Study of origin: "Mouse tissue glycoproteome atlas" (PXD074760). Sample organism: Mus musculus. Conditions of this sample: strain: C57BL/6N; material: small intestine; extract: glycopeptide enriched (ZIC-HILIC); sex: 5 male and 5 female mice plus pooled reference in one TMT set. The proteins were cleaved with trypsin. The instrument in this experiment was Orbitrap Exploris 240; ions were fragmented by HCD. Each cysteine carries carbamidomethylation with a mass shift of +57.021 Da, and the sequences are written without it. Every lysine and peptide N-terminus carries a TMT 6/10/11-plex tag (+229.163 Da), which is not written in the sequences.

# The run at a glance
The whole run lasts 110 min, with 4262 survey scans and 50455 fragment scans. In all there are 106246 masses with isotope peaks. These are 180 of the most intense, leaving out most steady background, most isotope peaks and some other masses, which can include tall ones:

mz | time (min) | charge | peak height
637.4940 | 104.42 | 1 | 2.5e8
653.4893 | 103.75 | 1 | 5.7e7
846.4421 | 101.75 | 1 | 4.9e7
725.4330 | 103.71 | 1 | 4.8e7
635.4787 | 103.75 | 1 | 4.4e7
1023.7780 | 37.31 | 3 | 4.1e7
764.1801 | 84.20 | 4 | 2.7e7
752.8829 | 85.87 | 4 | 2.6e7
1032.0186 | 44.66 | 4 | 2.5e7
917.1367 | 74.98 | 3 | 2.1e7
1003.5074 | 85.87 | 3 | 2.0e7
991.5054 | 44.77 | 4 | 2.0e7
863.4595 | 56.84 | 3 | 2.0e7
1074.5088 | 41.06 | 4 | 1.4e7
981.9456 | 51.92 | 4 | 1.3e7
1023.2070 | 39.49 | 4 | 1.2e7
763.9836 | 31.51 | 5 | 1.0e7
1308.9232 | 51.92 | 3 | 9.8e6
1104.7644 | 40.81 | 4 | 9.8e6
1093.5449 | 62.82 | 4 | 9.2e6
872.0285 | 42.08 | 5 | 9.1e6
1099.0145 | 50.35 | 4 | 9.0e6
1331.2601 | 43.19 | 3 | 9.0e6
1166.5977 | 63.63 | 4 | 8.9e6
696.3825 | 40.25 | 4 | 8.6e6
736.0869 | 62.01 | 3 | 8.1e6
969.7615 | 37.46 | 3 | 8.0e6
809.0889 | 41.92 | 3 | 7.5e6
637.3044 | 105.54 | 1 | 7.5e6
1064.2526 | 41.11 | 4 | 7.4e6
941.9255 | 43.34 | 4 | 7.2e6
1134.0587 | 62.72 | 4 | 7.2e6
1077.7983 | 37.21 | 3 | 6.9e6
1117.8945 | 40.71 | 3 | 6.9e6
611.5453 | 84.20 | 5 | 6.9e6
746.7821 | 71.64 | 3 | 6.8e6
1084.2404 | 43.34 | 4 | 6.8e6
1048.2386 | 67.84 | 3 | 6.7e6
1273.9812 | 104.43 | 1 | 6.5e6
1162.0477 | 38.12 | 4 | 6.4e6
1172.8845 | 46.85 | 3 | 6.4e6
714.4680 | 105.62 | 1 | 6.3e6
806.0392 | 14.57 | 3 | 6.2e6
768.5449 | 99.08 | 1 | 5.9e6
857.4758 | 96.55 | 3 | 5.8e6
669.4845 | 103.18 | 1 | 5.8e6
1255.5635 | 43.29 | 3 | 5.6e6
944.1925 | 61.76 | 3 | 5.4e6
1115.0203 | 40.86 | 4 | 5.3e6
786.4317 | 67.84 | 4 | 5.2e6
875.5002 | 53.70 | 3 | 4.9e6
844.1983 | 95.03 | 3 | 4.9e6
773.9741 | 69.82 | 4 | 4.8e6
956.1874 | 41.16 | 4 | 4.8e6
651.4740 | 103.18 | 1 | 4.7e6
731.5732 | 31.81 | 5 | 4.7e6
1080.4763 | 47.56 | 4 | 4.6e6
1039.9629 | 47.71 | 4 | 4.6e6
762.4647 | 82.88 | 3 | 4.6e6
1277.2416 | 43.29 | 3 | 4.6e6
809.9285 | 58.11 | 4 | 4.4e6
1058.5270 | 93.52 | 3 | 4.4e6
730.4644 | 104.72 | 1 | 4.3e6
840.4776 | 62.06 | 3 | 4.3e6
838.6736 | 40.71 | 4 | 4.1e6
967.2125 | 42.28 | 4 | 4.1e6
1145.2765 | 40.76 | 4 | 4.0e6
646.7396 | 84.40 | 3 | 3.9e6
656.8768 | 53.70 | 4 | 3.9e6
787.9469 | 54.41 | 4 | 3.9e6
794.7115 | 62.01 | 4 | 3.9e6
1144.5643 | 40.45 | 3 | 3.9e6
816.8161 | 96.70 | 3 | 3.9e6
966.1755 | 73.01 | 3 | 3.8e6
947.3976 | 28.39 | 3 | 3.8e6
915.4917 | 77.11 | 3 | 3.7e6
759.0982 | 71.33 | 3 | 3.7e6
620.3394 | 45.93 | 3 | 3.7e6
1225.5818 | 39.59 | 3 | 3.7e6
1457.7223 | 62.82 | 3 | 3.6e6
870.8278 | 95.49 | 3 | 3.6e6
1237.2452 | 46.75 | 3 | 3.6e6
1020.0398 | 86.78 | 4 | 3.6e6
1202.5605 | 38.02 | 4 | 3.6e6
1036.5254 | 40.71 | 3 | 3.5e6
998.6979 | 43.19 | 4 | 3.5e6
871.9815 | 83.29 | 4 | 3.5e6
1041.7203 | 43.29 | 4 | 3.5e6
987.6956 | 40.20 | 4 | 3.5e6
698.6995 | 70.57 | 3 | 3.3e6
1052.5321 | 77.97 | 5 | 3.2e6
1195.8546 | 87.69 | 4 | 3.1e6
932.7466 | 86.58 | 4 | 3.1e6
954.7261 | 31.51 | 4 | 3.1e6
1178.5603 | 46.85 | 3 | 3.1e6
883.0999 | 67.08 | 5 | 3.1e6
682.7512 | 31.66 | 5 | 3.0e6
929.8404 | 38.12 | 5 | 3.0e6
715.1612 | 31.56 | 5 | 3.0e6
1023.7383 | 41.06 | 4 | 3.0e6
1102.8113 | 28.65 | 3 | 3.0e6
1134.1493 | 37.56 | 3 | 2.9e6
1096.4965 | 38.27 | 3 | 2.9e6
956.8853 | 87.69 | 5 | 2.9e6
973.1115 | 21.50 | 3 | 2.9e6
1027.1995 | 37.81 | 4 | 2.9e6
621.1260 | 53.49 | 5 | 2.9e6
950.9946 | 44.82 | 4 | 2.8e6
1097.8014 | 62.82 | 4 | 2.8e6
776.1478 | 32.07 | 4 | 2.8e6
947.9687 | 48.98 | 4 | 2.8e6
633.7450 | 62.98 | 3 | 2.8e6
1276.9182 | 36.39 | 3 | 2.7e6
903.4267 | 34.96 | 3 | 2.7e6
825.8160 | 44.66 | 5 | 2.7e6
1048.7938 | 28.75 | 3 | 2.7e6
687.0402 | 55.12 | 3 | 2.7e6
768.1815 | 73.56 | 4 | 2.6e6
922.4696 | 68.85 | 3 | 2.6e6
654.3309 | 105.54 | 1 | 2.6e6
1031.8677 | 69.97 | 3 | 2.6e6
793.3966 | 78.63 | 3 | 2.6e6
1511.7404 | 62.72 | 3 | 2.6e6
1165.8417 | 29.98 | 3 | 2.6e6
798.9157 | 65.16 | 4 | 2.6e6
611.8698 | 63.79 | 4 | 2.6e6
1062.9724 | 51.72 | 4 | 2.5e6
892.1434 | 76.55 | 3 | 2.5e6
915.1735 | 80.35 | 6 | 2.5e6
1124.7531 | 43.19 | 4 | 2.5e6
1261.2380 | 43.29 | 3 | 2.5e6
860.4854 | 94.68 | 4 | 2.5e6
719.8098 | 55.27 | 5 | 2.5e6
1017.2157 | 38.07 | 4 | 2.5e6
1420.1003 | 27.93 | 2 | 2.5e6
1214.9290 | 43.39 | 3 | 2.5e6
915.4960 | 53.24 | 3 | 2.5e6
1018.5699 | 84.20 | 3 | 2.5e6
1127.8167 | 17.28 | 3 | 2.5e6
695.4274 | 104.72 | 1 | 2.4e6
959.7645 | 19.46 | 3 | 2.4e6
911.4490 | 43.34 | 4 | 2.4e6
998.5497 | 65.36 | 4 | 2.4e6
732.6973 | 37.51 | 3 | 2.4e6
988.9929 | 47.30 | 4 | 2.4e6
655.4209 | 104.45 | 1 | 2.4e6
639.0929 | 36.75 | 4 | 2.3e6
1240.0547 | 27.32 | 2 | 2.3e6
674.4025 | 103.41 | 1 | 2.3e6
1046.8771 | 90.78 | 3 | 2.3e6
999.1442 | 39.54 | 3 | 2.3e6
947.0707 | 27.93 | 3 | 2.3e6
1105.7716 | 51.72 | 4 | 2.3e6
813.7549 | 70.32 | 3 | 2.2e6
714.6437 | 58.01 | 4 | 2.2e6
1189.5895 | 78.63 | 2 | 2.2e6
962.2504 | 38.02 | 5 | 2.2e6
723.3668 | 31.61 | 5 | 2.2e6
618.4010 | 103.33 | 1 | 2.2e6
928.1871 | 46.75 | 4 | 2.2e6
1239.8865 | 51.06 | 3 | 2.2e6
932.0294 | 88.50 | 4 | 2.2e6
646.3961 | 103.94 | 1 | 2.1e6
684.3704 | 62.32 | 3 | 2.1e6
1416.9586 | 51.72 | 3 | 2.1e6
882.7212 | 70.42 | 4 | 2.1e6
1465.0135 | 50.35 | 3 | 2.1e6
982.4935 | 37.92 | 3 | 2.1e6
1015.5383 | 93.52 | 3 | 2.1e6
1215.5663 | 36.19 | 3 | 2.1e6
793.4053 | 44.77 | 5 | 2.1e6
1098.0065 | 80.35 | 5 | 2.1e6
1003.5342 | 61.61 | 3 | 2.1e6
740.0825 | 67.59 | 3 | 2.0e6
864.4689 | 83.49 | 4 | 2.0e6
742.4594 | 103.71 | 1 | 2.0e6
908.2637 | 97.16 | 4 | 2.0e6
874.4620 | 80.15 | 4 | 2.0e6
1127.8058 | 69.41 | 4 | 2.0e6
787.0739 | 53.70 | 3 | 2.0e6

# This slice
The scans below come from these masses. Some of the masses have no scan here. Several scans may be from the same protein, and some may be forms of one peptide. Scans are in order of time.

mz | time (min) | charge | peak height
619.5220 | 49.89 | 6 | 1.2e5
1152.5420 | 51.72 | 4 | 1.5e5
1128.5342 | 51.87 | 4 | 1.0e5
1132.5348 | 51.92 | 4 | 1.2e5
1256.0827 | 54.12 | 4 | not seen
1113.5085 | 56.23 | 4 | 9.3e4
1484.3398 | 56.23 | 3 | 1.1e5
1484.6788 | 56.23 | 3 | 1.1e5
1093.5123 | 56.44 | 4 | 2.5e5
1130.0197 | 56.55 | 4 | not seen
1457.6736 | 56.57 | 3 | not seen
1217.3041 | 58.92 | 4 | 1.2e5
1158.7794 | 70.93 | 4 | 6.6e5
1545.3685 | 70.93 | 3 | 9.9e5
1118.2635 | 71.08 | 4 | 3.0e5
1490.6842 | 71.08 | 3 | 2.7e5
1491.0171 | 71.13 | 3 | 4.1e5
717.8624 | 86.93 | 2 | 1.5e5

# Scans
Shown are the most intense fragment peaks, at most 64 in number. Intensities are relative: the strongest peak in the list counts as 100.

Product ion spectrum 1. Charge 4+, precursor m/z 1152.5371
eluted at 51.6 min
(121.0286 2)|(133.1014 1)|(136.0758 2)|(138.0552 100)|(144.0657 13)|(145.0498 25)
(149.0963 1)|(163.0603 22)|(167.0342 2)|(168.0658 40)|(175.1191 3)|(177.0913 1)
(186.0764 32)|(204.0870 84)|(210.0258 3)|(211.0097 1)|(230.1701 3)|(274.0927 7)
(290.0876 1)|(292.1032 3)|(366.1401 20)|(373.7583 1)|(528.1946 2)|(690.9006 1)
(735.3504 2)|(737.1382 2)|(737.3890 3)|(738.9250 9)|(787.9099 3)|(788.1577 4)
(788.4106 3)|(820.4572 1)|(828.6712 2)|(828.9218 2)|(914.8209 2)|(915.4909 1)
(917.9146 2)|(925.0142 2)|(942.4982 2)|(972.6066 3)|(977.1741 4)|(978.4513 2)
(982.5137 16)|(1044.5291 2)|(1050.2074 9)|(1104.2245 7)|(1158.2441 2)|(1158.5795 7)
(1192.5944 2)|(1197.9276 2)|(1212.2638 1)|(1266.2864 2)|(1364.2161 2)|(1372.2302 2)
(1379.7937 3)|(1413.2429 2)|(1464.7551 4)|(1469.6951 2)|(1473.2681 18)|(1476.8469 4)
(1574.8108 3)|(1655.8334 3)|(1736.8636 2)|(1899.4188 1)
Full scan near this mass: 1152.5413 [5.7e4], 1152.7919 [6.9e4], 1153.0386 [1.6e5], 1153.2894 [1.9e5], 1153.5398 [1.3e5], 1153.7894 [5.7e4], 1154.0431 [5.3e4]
Proposed sequence: CRNDTLNYPPYFPELTKR plus an N-glycan near 1865 Da; its composition is open
Assignment confidence: 90%
Close rivals: n/a
From: Sucrase-isomaltase, intestinal (Sis, F8VQM5)
Labelled peaks: Y immonium = 136.08, HexNAc fragment oxonium = 138.06, HexNAc fragment oxonium = 144.07, HexNAc-2H2O oxonium = 168.07, y1+ = 175.12, HexNAc-H2O oxonium = 186.08, HexNAc oxonium = 204.09, tag ion = 230.17, HexHexNAc oxonium = 366.14, y4++ = 373.76, Hex2HexNAc oxonium = 528.19, Y1++++ = 737.14, Y1++++ M+1 = 737.39, y10++ = 738.93, Y2++++ = 787.91, Y2++++ M+1 = 788.16, Y2++++ M+2 = 788.41, y11++ = 820.46, Y0+++ = 914.82, y13-H2O++ = 925.01, y6+ = 972.61, Y1+++ = 982.51, Y2+++ = 1050.21, Y3+++ = 1104.22, Y4+++ = 1158.24, Y4+++ M+1 = 1158.58, Y5+++ = 1212.26, y9+ = 1379.79, Y1++ = 1473.27, y10+ = 1476.85, Y2++ = 1574.81, Y3++ = 1655.83, Y4++ = 1736.86

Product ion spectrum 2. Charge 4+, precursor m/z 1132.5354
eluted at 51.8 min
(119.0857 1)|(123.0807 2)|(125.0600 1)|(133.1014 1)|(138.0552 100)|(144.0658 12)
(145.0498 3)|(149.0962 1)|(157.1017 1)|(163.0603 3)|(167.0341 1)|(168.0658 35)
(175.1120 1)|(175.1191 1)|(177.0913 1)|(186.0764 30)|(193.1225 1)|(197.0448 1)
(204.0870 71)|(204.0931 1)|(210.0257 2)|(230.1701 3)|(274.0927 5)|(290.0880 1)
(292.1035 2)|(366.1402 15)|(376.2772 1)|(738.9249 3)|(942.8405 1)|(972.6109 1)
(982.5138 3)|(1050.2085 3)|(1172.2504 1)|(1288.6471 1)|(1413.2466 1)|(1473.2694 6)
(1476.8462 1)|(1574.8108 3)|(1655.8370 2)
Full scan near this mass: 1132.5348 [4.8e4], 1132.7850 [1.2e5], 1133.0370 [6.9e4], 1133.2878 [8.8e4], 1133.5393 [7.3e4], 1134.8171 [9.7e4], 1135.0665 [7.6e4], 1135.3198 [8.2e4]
Proposed sequence: no confident match

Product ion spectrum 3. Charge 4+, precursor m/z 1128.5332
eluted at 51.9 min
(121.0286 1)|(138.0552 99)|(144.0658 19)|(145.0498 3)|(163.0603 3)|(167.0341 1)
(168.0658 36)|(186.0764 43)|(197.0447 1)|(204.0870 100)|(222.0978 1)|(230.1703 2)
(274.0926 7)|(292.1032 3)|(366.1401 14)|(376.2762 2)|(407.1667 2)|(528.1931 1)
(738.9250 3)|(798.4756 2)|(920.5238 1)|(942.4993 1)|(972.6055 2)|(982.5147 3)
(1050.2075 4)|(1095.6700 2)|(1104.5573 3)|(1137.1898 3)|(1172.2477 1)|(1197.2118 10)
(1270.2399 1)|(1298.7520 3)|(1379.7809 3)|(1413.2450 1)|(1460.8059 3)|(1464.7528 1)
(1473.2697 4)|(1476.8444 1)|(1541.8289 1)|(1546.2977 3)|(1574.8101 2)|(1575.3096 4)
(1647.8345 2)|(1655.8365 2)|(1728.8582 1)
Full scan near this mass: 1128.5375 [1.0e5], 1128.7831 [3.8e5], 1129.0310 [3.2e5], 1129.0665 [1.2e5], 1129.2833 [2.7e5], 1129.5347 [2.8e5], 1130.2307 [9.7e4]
Proposed sequence: none found

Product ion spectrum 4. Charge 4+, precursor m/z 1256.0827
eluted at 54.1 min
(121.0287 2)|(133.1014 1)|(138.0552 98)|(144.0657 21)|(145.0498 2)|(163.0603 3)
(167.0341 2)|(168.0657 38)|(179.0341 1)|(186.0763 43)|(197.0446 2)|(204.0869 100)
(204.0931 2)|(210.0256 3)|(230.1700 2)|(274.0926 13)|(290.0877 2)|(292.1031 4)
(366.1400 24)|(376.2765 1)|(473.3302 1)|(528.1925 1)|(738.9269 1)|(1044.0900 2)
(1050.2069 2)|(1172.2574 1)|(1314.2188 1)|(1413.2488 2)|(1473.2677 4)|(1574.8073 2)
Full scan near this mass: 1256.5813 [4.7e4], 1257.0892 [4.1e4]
Proposed sequence: unknown

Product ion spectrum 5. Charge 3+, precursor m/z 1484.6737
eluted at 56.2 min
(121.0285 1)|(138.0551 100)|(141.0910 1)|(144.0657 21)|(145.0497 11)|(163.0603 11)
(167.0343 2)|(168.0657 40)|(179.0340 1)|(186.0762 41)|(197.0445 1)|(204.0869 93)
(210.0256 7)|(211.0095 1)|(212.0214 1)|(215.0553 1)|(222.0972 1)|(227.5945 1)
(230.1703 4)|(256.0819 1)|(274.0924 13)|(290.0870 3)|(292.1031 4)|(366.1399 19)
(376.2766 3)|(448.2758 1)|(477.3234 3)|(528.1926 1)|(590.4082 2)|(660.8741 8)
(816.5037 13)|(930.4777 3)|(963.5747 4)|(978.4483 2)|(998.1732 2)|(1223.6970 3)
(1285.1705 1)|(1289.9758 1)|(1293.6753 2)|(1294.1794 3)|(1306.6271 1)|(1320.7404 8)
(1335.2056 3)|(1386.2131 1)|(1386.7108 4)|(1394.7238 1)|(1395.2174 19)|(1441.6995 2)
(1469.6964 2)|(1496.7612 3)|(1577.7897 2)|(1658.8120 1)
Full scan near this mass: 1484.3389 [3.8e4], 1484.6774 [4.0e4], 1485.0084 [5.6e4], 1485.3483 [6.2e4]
Proposed sequence: CRNDTLNYPPYFPELTK carrying about 1865 Da of N-glycan of unsettled composition, taking the precursor as the M+1 isotope peak
Assignment confidence: 90%
Close rivals: n/a
From: Sucrase-isomaltase, intestinal (Sis, F8VQM5)
Labelled peaks: HexNAc fragment oxonium = 138.06, HexNAc fragment oxonium = 144.07, HexNAc-2H2O oxonium = 168.07, HexNAc-H2O oxonium = 186.08, HexNAc oxonium = 204.09, tag ion = 230.17, HexHexNAc oxonium = 366.14, y1+ = 376.28, y2+ = 477.32, Hex2HexNAc oxonium = 528.19, y3+ = 590.41, y9++ = 660.87, y5+ = 816.50, Y1+++ = 930.48, y6+ = 963.57, Y2+++ = 998.17, y8+ = 1223.70, Y0++ = 1293.68, Y0++ M+1 = 1294.18, y9+ = 1320.74, Y1++ = 1395.22, Y2++ = 1496.76, Y3++ = 1577.79, Y4++ = 1658.81

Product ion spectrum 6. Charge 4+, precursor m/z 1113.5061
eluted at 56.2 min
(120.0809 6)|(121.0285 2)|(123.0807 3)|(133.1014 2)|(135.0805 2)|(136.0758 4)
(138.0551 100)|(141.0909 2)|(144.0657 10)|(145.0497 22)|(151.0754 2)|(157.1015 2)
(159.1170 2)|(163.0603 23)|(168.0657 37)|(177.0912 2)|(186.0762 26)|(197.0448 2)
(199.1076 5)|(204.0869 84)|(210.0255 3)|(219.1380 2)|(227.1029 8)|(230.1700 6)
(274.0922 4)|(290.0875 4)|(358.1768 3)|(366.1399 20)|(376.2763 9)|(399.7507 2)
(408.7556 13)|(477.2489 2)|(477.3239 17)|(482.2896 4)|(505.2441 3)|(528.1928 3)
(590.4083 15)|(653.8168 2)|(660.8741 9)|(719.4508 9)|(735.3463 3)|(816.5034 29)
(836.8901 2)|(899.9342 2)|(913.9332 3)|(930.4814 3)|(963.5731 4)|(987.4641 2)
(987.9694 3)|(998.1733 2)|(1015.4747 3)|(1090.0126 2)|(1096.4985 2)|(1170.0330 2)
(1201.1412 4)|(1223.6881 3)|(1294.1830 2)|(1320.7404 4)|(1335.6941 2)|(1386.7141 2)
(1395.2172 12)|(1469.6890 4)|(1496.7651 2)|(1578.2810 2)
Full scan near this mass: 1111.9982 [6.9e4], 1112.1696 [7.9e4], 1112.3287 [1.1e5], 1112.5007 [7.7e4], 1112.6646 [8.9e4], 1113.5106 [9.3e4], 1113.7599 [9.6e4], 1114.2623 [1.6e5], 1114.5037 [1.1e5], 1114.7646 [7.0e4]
Proposed sequence: CRNDTLNYPPYFPELTK carrying about 1865 Da of N-glycan of unsettled composition
Assignment confidence: 90%
Close rivals: n/a
From: Sucrase-isomaltase, intestinal (Sis, F8VQM5)
Labelled peaks: F immonium = 120.08, Y immonium = 136.08, HexNAc fragment oxonium = 138.06, HexNAc fragment oxonium = 144.07, HexNAc-2H2O oxonium = 168.07, HexNAc-H2O oxonium = 186.08, int PE-CO = 199.11, HexNAc oxonium = 204.09, int PE = 227.10, tag ion = 230.17, int YPP = 358.18, HexHexNAc oxonium = 366.14, y1+ = 376.28, y5-H2O++ = 399.75, y5++ = 408.76, y2+ = 477.32, y6++ = 482.29, int PPYF = 505.24, Hex2HexNAc oxonium = 528.19, y3+ = 590.41, y9++ = 660.87, y4+ = 719.45, y5+ = 816.50, Y1+++ = 930.48, y6+ = 963.57, Y2+++ = 998.17, y8+ = 1223.69, y9+ = 1320.74, Y1++ = 1395.22, Y2++ = 1496.77

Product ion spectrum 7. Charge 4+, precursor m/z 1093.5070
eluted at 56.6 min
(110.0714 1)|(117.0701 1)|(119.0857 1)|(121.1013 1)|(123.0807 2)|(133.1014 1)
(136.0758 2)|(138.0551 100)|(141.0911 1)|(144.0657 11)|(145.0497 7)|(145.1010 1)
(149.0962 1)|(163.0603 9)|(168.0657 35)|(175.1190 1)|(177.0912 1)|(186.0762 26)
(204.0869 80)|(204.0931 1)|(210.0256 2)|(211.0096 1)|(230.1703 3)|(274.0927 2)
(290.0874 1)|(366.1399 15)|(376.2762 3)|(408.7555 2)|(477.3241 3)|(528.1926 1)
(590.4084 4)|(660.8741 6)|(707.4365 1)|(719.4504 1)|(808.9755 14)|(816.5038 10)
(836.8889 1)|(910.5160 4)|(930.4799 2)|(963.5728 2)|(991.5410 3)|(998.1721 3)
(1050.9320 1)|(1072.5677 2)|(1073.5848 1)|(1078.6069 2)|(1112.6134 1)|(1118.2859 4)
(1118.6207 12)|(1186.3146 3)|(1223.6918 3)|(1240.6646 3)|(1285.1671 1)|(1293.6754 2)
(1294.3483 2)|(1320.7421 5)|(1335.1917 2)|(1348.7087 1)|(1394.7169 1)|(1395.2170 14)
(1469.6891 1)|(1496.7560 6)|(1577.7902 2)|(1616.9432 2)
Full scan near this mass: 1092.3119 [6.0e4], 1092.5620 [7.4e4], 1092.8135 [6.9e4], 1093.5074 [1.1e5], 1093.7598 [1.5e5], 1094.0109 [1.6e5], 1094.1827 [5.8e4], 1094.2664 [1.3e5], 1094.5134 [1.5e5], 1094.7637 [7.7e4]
Proposed sequence: CRN[Glycan:HexNAc4Hex6]DTLNYPPYFPELTK
Assignment confidence: 90%
Close rivals: n/a
From: Sucrase-isomaltase, intestinal (Sis, F8VQM5)
Labelled peaks: Y immonium = 136.08, HexNAc fragment oxonium = 138.06, HexNAc fragment oxonium = 144.07, HexNAc-2H2O oxonium = 168.07, HexNAc-H2O oxonium = 186.08, HexNAc oxonium = 204.09, tag ion = 230.17, HexHexNAc oxonium = 366.14, y1+ = 376.28, y5++ = 408.76, y2+ = 477.32, Hex2HexNAc oxonium = 528.19, y3+ = 590.41, y9++ = 660.87, y4+ = 719.45, y5+ = 816.50, Y1+++ = 930.48, y6+ = 963.57, Y2+++ = 998.17, y8+ = 1223.69, Y0++ = 1293.68, y9+ = 1320.74, Y1++ = 1395.22, Y2++ = 1496.76, Y3++ = 1577.79

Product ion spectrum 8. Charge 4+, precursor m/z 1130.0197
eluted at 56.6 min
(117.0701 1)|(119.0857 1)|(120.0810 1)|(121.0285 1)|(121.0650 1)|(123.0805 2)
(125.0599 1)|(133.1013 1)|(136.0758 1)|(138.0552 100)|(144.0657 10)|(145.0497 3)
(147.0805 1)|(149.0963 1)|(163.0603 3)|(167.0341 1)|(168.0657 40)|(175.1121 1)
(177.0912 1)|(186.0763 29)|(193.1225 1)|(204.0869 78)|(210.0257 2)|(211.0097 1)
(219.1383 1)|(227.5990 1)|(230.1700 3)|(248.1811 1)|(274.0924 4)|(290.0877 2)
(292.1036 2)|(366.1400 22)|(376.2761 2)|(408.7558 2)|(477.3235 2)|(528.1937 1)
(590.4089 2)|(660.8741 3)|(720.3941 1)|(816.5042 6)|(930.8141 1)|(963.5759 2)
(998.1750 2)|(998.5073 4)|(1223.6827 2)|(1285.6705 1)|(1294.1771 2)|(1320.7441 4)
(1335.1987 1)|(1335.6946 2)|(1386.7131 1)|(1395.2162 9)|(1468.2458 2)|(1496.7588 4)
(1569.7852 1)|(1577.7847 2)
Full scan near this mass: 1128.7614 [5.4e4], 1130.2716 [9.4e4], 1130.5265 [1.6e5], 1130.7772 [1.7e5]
Proposed sequence: CRNDTLNYPPYFPELTK with an N-glycan of about 1931 Da, composition not settled
Assignment confidence: 90%
Close rivals: n/a
From: Sucrase-isomaltase, intestinal (Sis, F8VQM5)
Labelled peaks: F immonium = 120.08, Y immonium = 136.08, HexNAc fragment oxonium = 138.06, HexNAc fragment oxonium = 144.07, HexNAc-2H2O oxonium = 168.07, HexNAc-H2O oxonium = 186.08, HexNAc oxonium = 204.09, tag ion = 230.17, HexHexNAc oxonium = 366.14, y1+ = 376.28, y5++ = 408.76, y2+ = 477.32, Hex2HexNAc oxonium = 528.19, y3+ = 590.41, y9++ = 660.87, y5+ = 816.50, y6+ = 963.58, Y2+++ = 998.18, Y2+++ M+1 = 998.51, y8+ = 1223.68, y9+ = 1320.74, Y1++ = 1395.22, Y1+Fuc++ = 1468.25, Y2++ = 1496.76, Y2+Fuc++ = 1569.79, Y3++ = 1577.78

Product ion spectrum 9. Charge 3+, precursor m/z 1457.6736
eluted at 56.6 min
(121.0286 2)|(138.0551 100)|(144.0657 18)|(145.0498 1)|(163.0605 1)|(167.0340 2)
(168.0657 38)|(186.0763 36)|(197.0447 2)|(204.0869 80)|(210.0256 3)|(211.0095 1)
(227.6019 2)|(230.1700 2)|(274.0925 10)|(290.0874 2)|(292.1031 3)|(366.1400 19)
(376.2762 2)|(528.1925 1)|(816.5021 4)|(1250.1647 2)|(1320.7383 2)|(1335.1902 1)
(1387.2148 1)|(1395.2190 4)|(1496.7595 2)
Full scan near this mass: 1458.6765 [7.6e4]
Proposed sequence: no reliable match

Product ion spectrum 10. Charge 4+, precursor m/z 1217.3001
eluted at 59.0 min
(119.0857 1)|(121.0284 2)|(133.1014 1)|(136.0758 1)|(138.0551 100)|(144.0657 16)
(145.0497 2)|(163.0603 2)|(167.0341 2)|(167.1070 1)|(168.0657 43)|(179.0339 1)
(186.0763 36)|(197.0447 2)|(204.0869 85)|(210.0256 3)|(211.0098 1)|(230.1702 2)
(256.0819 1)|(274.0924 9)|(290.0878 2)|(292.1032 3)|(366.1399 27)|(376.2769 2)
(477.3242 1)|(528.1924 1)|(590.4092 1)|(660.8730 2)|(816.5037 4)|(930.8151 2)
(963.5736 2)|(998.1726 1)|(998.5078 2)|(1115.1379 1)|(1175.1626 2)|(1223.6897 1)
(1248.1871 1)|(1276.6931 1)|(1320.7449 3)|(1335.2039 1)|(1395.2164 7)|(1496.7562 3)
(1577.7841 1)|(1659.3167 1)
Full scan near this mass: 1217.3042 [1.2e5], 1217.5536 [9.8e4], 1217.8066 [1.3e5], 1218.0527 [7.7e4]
Proposed sequence: CRN[Glycan:HexNAc5Hex6NeuAc1]DTLNYPPYFPELTK isolated at M+1
Assignment confidence: 90%
Close rivals: n/a
From: Sucrase-isomaltase, intestinal (Sis, F8VQM5)
Labelled peaks: Y immonium = 136.08, HexNAc fragment oxonium = 138.06, HexNAc fragment oxonium = 144.07, HexNAc-2H2O oxonium = 168.07, HexNAc-H2O oxonium = 186.08, HexNAc oxonium = 204.09, tag ion = 230.17, NeuAc-H2O oxonium = 274.09, NeuAc oxonium = 292.10, HexHexNAc oxonium = 366.14, y1+ = 376.28, y2+ = 477.32, Hex2HexNAc oxonium = 528.19, y3+ = 590.41, y9++ = 660.87, y5+ = 816.50, y6+ = 963.57, Y2+++ = 998.17, Y2+++ M+1 = 998.51, y8+ = 1223.69, y9+ = 1320.74, Y1++ = 1395.22, Y2++ = 1496.76, Y3++ = 1577.78

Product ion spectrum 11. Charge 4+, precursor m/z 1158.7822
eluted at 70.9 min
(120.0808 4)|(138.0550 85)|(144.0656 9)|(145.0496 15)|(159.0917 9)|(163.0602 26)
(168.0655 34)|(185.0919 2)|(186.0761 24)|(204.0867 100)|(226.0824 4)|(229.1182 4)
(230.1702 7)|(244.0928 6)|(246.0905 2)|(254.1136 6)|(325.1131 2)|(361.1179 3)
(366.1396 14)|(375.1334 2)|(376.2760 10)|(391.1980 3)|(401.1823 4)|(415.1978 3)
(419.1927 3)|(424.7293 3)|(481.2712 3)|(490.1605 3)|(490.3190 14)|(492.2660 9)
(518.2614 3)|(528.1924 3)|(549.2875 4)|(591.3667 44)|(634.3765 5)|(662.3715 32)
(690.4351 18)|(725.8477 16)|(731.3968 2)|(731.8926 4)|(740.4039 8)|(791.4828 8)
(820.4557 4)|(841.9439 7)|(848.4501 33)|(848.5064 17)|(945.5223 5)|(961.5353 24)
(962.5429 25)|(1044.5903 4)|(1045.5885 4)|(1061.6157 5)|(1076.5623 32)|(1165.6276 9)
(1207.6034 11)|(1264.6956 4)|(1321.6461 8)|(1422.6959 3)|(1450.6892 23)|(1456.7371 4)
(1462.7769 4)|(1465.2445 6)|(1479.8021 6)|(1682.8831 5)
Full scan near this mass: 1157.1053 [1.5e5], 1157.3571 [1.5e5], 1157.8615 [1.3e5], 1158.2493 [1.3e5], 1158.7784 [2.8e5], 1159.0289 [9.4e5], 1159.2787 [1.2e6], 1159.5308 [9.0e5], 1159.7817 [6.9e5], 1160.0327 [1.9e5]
Proposed sequence: no peptide assigned

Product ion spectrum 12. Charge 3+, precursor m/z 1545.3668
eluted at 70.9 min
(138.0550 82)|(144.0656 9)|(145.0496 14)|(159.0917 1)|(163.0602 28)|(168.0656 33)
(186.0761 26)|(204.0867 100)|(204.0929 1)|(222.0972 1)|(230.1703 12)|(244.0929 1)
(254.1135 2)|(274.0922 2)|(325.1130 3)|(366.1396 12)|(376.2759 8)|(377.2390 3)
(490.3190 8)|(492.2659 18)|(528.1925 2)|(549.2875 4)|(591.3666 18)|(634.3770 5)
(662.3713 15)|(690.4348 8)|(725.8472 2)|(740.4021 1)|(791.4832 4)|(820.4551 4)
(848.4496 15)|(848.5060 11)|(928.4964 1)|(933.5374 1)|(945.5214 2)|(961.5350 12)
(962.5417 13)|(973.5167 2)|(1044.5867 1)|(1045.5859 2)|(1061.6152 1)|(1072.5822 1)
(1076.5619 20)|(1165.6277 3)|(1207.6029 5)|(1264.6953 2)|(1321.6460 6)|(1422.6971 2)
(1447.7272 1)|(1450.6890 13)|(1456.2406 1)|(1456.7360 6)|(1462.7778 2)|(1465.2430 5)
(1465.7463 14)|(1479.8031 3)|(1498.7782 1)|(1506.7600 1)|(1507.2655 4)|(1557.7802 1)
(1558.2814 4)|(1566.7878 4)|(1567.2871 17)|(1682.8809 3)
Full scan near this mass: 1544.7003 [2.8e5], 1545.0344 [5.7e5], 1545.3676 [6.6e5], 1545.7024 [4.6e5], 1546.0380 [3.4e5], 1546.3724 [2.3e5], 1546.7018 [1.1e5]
Proposed sequence: FDGLWIDMNEPSSFVNGTVTNK carrying about 1703 Da of N-glycan of unsettled composition, taking the precursor as the M+2 isotope peak
Assignment confidence: 90%
Close rivals: n/a
From: Sucrase-isomaltase, intestinal (Sis, F8VQM5)
Labelled peaks: HexNAc fragment oxonium = 138.06, HexNAc fragment oxonium = 144.07, W immonium = 159.09, HexNAc-2H2O oxonium = 168.07, HexNAc-H2O oxonium = 186.08, HexNAc oxonium = 204.09, tag ion = 230.17, int NE = 244.09, HexHexNAc oxonium = 366.14, y1+ = 376.28, b1+ = 377.24, y2+ = 490.32, b2+ = 492.27, Hex2HexNAc oxonium = 528.19, b3+ = 549.29, y3+ = 591.37, a4+ = 634.38, b4+ = 662.37, y4+ = 690.43, y12++ = 740.40, y5+ = 791.48, a5+ = 820.46, b5+ = 848.45, y6+ = 848.51, a6+ = 933.54, y7-NH3+ = 945.52, b6+ = 961.54, y7+ = 962.54, y8-NH3+ = 1044.59, y8+ = 1061.62, b7+ = 1076.56, b8+ = 1207.60, b9+ = 1321.65, a10+ = 1422.70, b10+ = 1450.69, y12-NH3+ = 1462.78, Y0++ = 1465.24, Y0++ M+1 = 1465.75, y12+ = 1479.80, Y1++ = 1566.79

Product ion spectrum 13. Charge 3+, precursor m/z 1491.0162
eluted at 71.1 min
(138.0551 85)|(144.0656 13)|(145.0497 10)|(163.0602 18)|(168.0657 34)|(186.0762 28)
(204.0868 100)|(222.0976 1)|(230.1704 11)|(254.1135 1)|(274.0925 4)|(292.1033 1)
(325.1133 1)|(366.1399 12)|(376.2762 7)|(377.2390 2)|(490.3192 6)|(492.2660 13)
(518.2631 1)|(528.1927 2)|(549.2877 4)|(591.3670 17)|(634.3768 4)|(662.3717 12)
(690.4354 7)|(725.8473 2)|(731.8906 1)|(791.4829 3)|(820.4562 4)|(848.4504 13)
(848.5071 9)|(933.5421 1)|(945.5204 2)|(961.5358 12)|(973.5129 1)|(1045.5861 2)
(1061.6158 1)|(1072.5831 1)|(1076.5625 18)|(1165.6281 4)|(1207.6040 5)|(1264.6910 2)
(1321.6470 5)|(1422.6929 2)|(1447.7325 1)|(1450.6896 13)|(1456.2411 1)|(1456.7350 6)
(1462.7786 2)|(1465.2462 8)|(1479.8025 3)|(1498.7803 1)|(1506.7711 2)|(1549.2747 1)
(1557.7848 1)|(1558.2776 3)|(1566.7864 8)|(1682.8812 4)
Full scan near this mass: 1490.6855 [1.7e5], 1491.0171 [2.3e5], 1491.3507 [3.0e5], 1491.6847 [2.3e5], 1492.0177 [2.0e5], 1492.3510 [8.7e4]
Proposed sequence: FDGLWIDMNEPSSFVNGTVTNK with an N-glycan of about 1541 Da, composition not settled, taking the precursor as the M+1 isotope peak
Assignment confidence: 90%
Close rivals: n/a
From: Sucrase-isomaltase, intestinal (Sis, F8VQM5)
Labelled peaks: HexNAc fragment oxonium = 138.06, HexNAc fragment oxonium = 144.07, HexNAc-2H2O oxonium = 168.07, HexNAc-H2O oxonium = 186.08, HexNAc oxonium = 204.09, tag ion = 230.17, HexHexNAc oxonium = 366.14, y1+ = 376.28, b1+ = 377.24, y2+ = 490.32, b2+ = 492.27, int PSSFV = 518.26, Hex2HexNAc oxonium = 528.19, b3+ = 549.29, y3+ = 591.37, a4+ = 634.38, b4+ = 662.37, y4+ = 690.44, y12-NH3++ = 731.89, y5+ = 791.48, a5+ = 820.46, b5+ = 848.45, y6+ = 848.51, a6+ = 933.54, y7-NH3+ = 945.52, b6+ = 961.54, y8+ = 1061.62, b7+ = 1076.56, b8+ = 1207.60, b9+ = 1321.65, a10+ = 1422.69, b10+ = 1450.69, y12-NH3+ = 1462.78, Y0++ = 1465.25, y12+ = 1479.80, Y1++ = 1566.79

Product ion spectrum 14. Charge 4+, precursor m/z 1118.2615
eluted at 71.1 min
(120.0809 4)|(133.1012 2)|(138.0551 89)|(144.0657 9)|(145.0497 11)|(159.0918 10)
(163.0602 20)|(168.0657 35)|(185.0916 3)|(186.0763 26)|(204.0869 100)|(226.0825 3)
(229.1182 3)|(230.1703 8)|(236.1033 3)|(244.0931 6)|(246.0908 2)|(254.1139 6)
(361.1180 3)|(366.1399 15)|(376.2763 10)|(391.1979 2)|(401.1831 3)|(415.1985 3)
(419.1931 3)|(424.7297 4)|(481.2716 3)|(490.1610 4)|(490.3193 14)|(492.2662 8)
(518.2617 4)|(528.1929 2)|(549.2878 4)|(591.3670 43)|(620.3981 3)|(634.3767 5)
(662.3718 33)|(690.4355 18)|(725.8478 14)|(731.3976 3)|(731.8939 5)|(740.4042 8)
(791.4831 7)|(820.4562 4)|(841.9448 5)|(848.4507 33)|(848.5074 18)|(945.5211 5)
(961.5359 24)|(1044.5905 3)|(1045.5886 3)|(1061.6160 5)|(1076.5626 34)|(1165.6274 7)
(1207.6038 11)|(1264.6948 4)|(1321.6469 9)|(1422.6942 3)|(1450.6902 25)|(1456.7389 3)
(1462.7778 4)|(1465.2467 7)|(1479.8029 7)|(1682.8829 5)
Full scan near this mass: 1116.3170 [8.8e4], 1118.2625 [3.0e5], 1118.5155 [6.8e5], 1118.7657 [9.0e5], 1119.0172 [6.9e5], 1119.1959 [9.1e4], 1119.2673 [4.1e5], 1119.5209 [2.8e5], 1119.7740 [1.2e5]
Proposed sequence: no reliable match

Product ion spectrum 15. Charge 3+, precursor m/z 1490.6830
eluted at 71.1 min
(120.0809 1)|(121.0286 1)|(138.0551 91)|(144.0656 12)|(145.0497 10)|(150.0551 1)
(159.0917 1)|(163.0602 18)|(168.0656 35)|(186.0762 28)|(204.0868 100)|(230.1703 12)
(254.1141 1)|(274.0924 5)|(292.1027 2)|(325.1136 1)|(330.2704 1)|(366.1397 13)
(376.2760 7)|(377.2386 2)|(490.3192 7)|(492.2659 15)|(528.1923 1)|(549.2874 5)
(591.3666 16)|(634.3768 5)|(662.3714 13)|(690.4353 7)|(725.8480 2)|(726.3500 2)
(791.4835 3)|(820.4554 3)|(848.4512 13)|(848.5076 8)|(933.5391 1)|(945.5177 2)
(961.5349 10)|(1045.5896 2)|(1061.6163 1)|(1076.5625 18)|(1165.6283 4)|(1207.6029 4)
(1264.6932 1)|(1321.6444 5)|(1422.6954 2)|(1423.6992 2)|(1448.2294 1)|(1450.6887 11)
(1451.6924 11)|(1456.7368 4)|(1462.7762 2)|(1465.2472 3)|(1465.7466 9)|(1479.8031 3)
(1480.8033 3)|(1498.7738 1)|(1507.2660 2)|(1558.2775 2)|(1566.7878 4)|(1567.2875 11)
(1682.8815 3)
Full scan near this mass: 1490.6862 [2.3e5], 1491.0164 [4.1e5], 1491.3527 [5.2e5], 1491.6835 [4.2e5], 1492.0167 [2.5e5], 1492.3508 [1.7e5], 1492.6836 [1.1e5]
Proposed sequence: FDGLWIDMNEPSSFVNGTVTNK carrying about 1541 Da of N-glycan of unsettled composition
Assignment confidence: 90%
Close rivals: n/a
From: Sucrase-isomaltase, intestinal (Sis, F8VQM5)
Labelled peaks: F immonium = 120.08, HexNAc fragment oxonium = 138.06, HexNAc fragment oxonium = 144.07, W immonium = 159.09, HexNAc-2H2O oxonium = 168.07, HexNAc-H2O oxonium = 186.08, HexNAc oxonium = 204.09, tag ion = 230.17, HexHexNAc oxonium = 366.14, y1+ = 376.28, b1+ = 377.24, y2+ = 490.32, b2+ = 492.27, Hex2HexNAc oxonium = 528.19, b3+ = 549.29, y3+ = 591.37, a4+ = 634.38, b4+ = 662.37, y4+ = 690.44, y5+ = 791.48, a5+ = 820.46, b5+ = 848.45, y6+ = 848.51, a6+ = 933.54, y7-NH3+ = 945.52, b6+ = 961.53, y8+ = 1061.62, b7+ = 1076.56, b8+ = 1207.60, b9+ = 1321.64, a10+ = 1422.70, a10+ M+1 = 1423.70, b10+ = 1450.69, b10+ M+1 = 1451.69, y12-NH3+ = 1462.78, Y0++ = 1465.25, Y0++ M+1 = 1465.75, y12+ = 1479.80, y12+ M+1 = 1480.80, Y1++ = 1566.79, Y1++ M+1 = 1567.29

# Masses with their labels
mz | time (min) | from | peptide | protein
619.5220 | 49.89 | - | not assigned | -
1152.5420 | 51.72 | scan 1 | CRNDTLNYPPYFPELTKR carrying about 1865 Da of N-glycan of unsettled composition | Sis
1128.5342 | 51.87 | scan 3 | not assigned | -
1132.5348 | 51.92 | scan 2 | not assigned | -
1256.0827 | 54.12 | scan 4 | not assigned | -
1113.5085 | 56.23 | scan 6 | CRNDTLNYPPYFPELTK plus an N-glycan near 1865 Da; its composition is open | Sis
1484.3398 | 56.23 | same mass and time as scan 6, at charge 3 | CRNDTLNYPPYFPELTK plus an N-glycan near 1865 Da; its composition is open | Sis
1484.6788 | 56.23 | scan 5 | CRNDTLNYPPYFPELTK plus an N-glycan near 1865 Da; its composition is open, taking the precursor as the M+1 isotope peak | Sis
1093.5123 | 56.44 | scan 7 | CRN[Glycan:HexNAc4Hex6]DTLNYPPYFPELTK | Sis
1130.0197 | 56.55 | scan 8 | CRNDTLNYPPYFPELTK with an N-glycan of about 1931 Da, composition not settled | Sis
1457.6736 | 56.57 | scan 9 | not assigned | -
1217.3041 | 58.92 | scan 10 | CRN[Glycan:HexNAc5Hex6NeuAc1]DTLNYPPYFPELTK isolated at M+1 | Sis
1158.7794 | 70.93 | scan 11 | not assigned | -
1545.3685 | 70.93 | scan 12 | FDGLWIDMNEPSSFVNGTVTNK, glycosylated (about 1703 Da of glycan, composition uncertain), taking the precursor as the M+2 isotope peak | Sis
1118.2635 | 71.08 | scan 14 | not assigned | -
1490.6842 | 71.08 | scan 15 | FDGLWIDMNEPSSFVNGTVTNK with an N-glycan of about 1541 Da, composition not settled | Sis
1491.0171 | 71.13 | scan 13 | FDGLWIDMNEPSSFVNGTVTNK carrying about 1541 Da of N-glycan of unsettled composition, taking the precursor as the M+1 isotope peak | Sis
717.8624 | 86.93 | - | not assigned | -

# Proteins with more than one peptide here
- Scans 1, 5, 6, 7, 8, 10, 12, 13 and 15: 3 peptides of Sucrase-isomaltase, intestinal (Sis, F8VQM5). These scans cover residues 1379-1418 of its 1818 residues.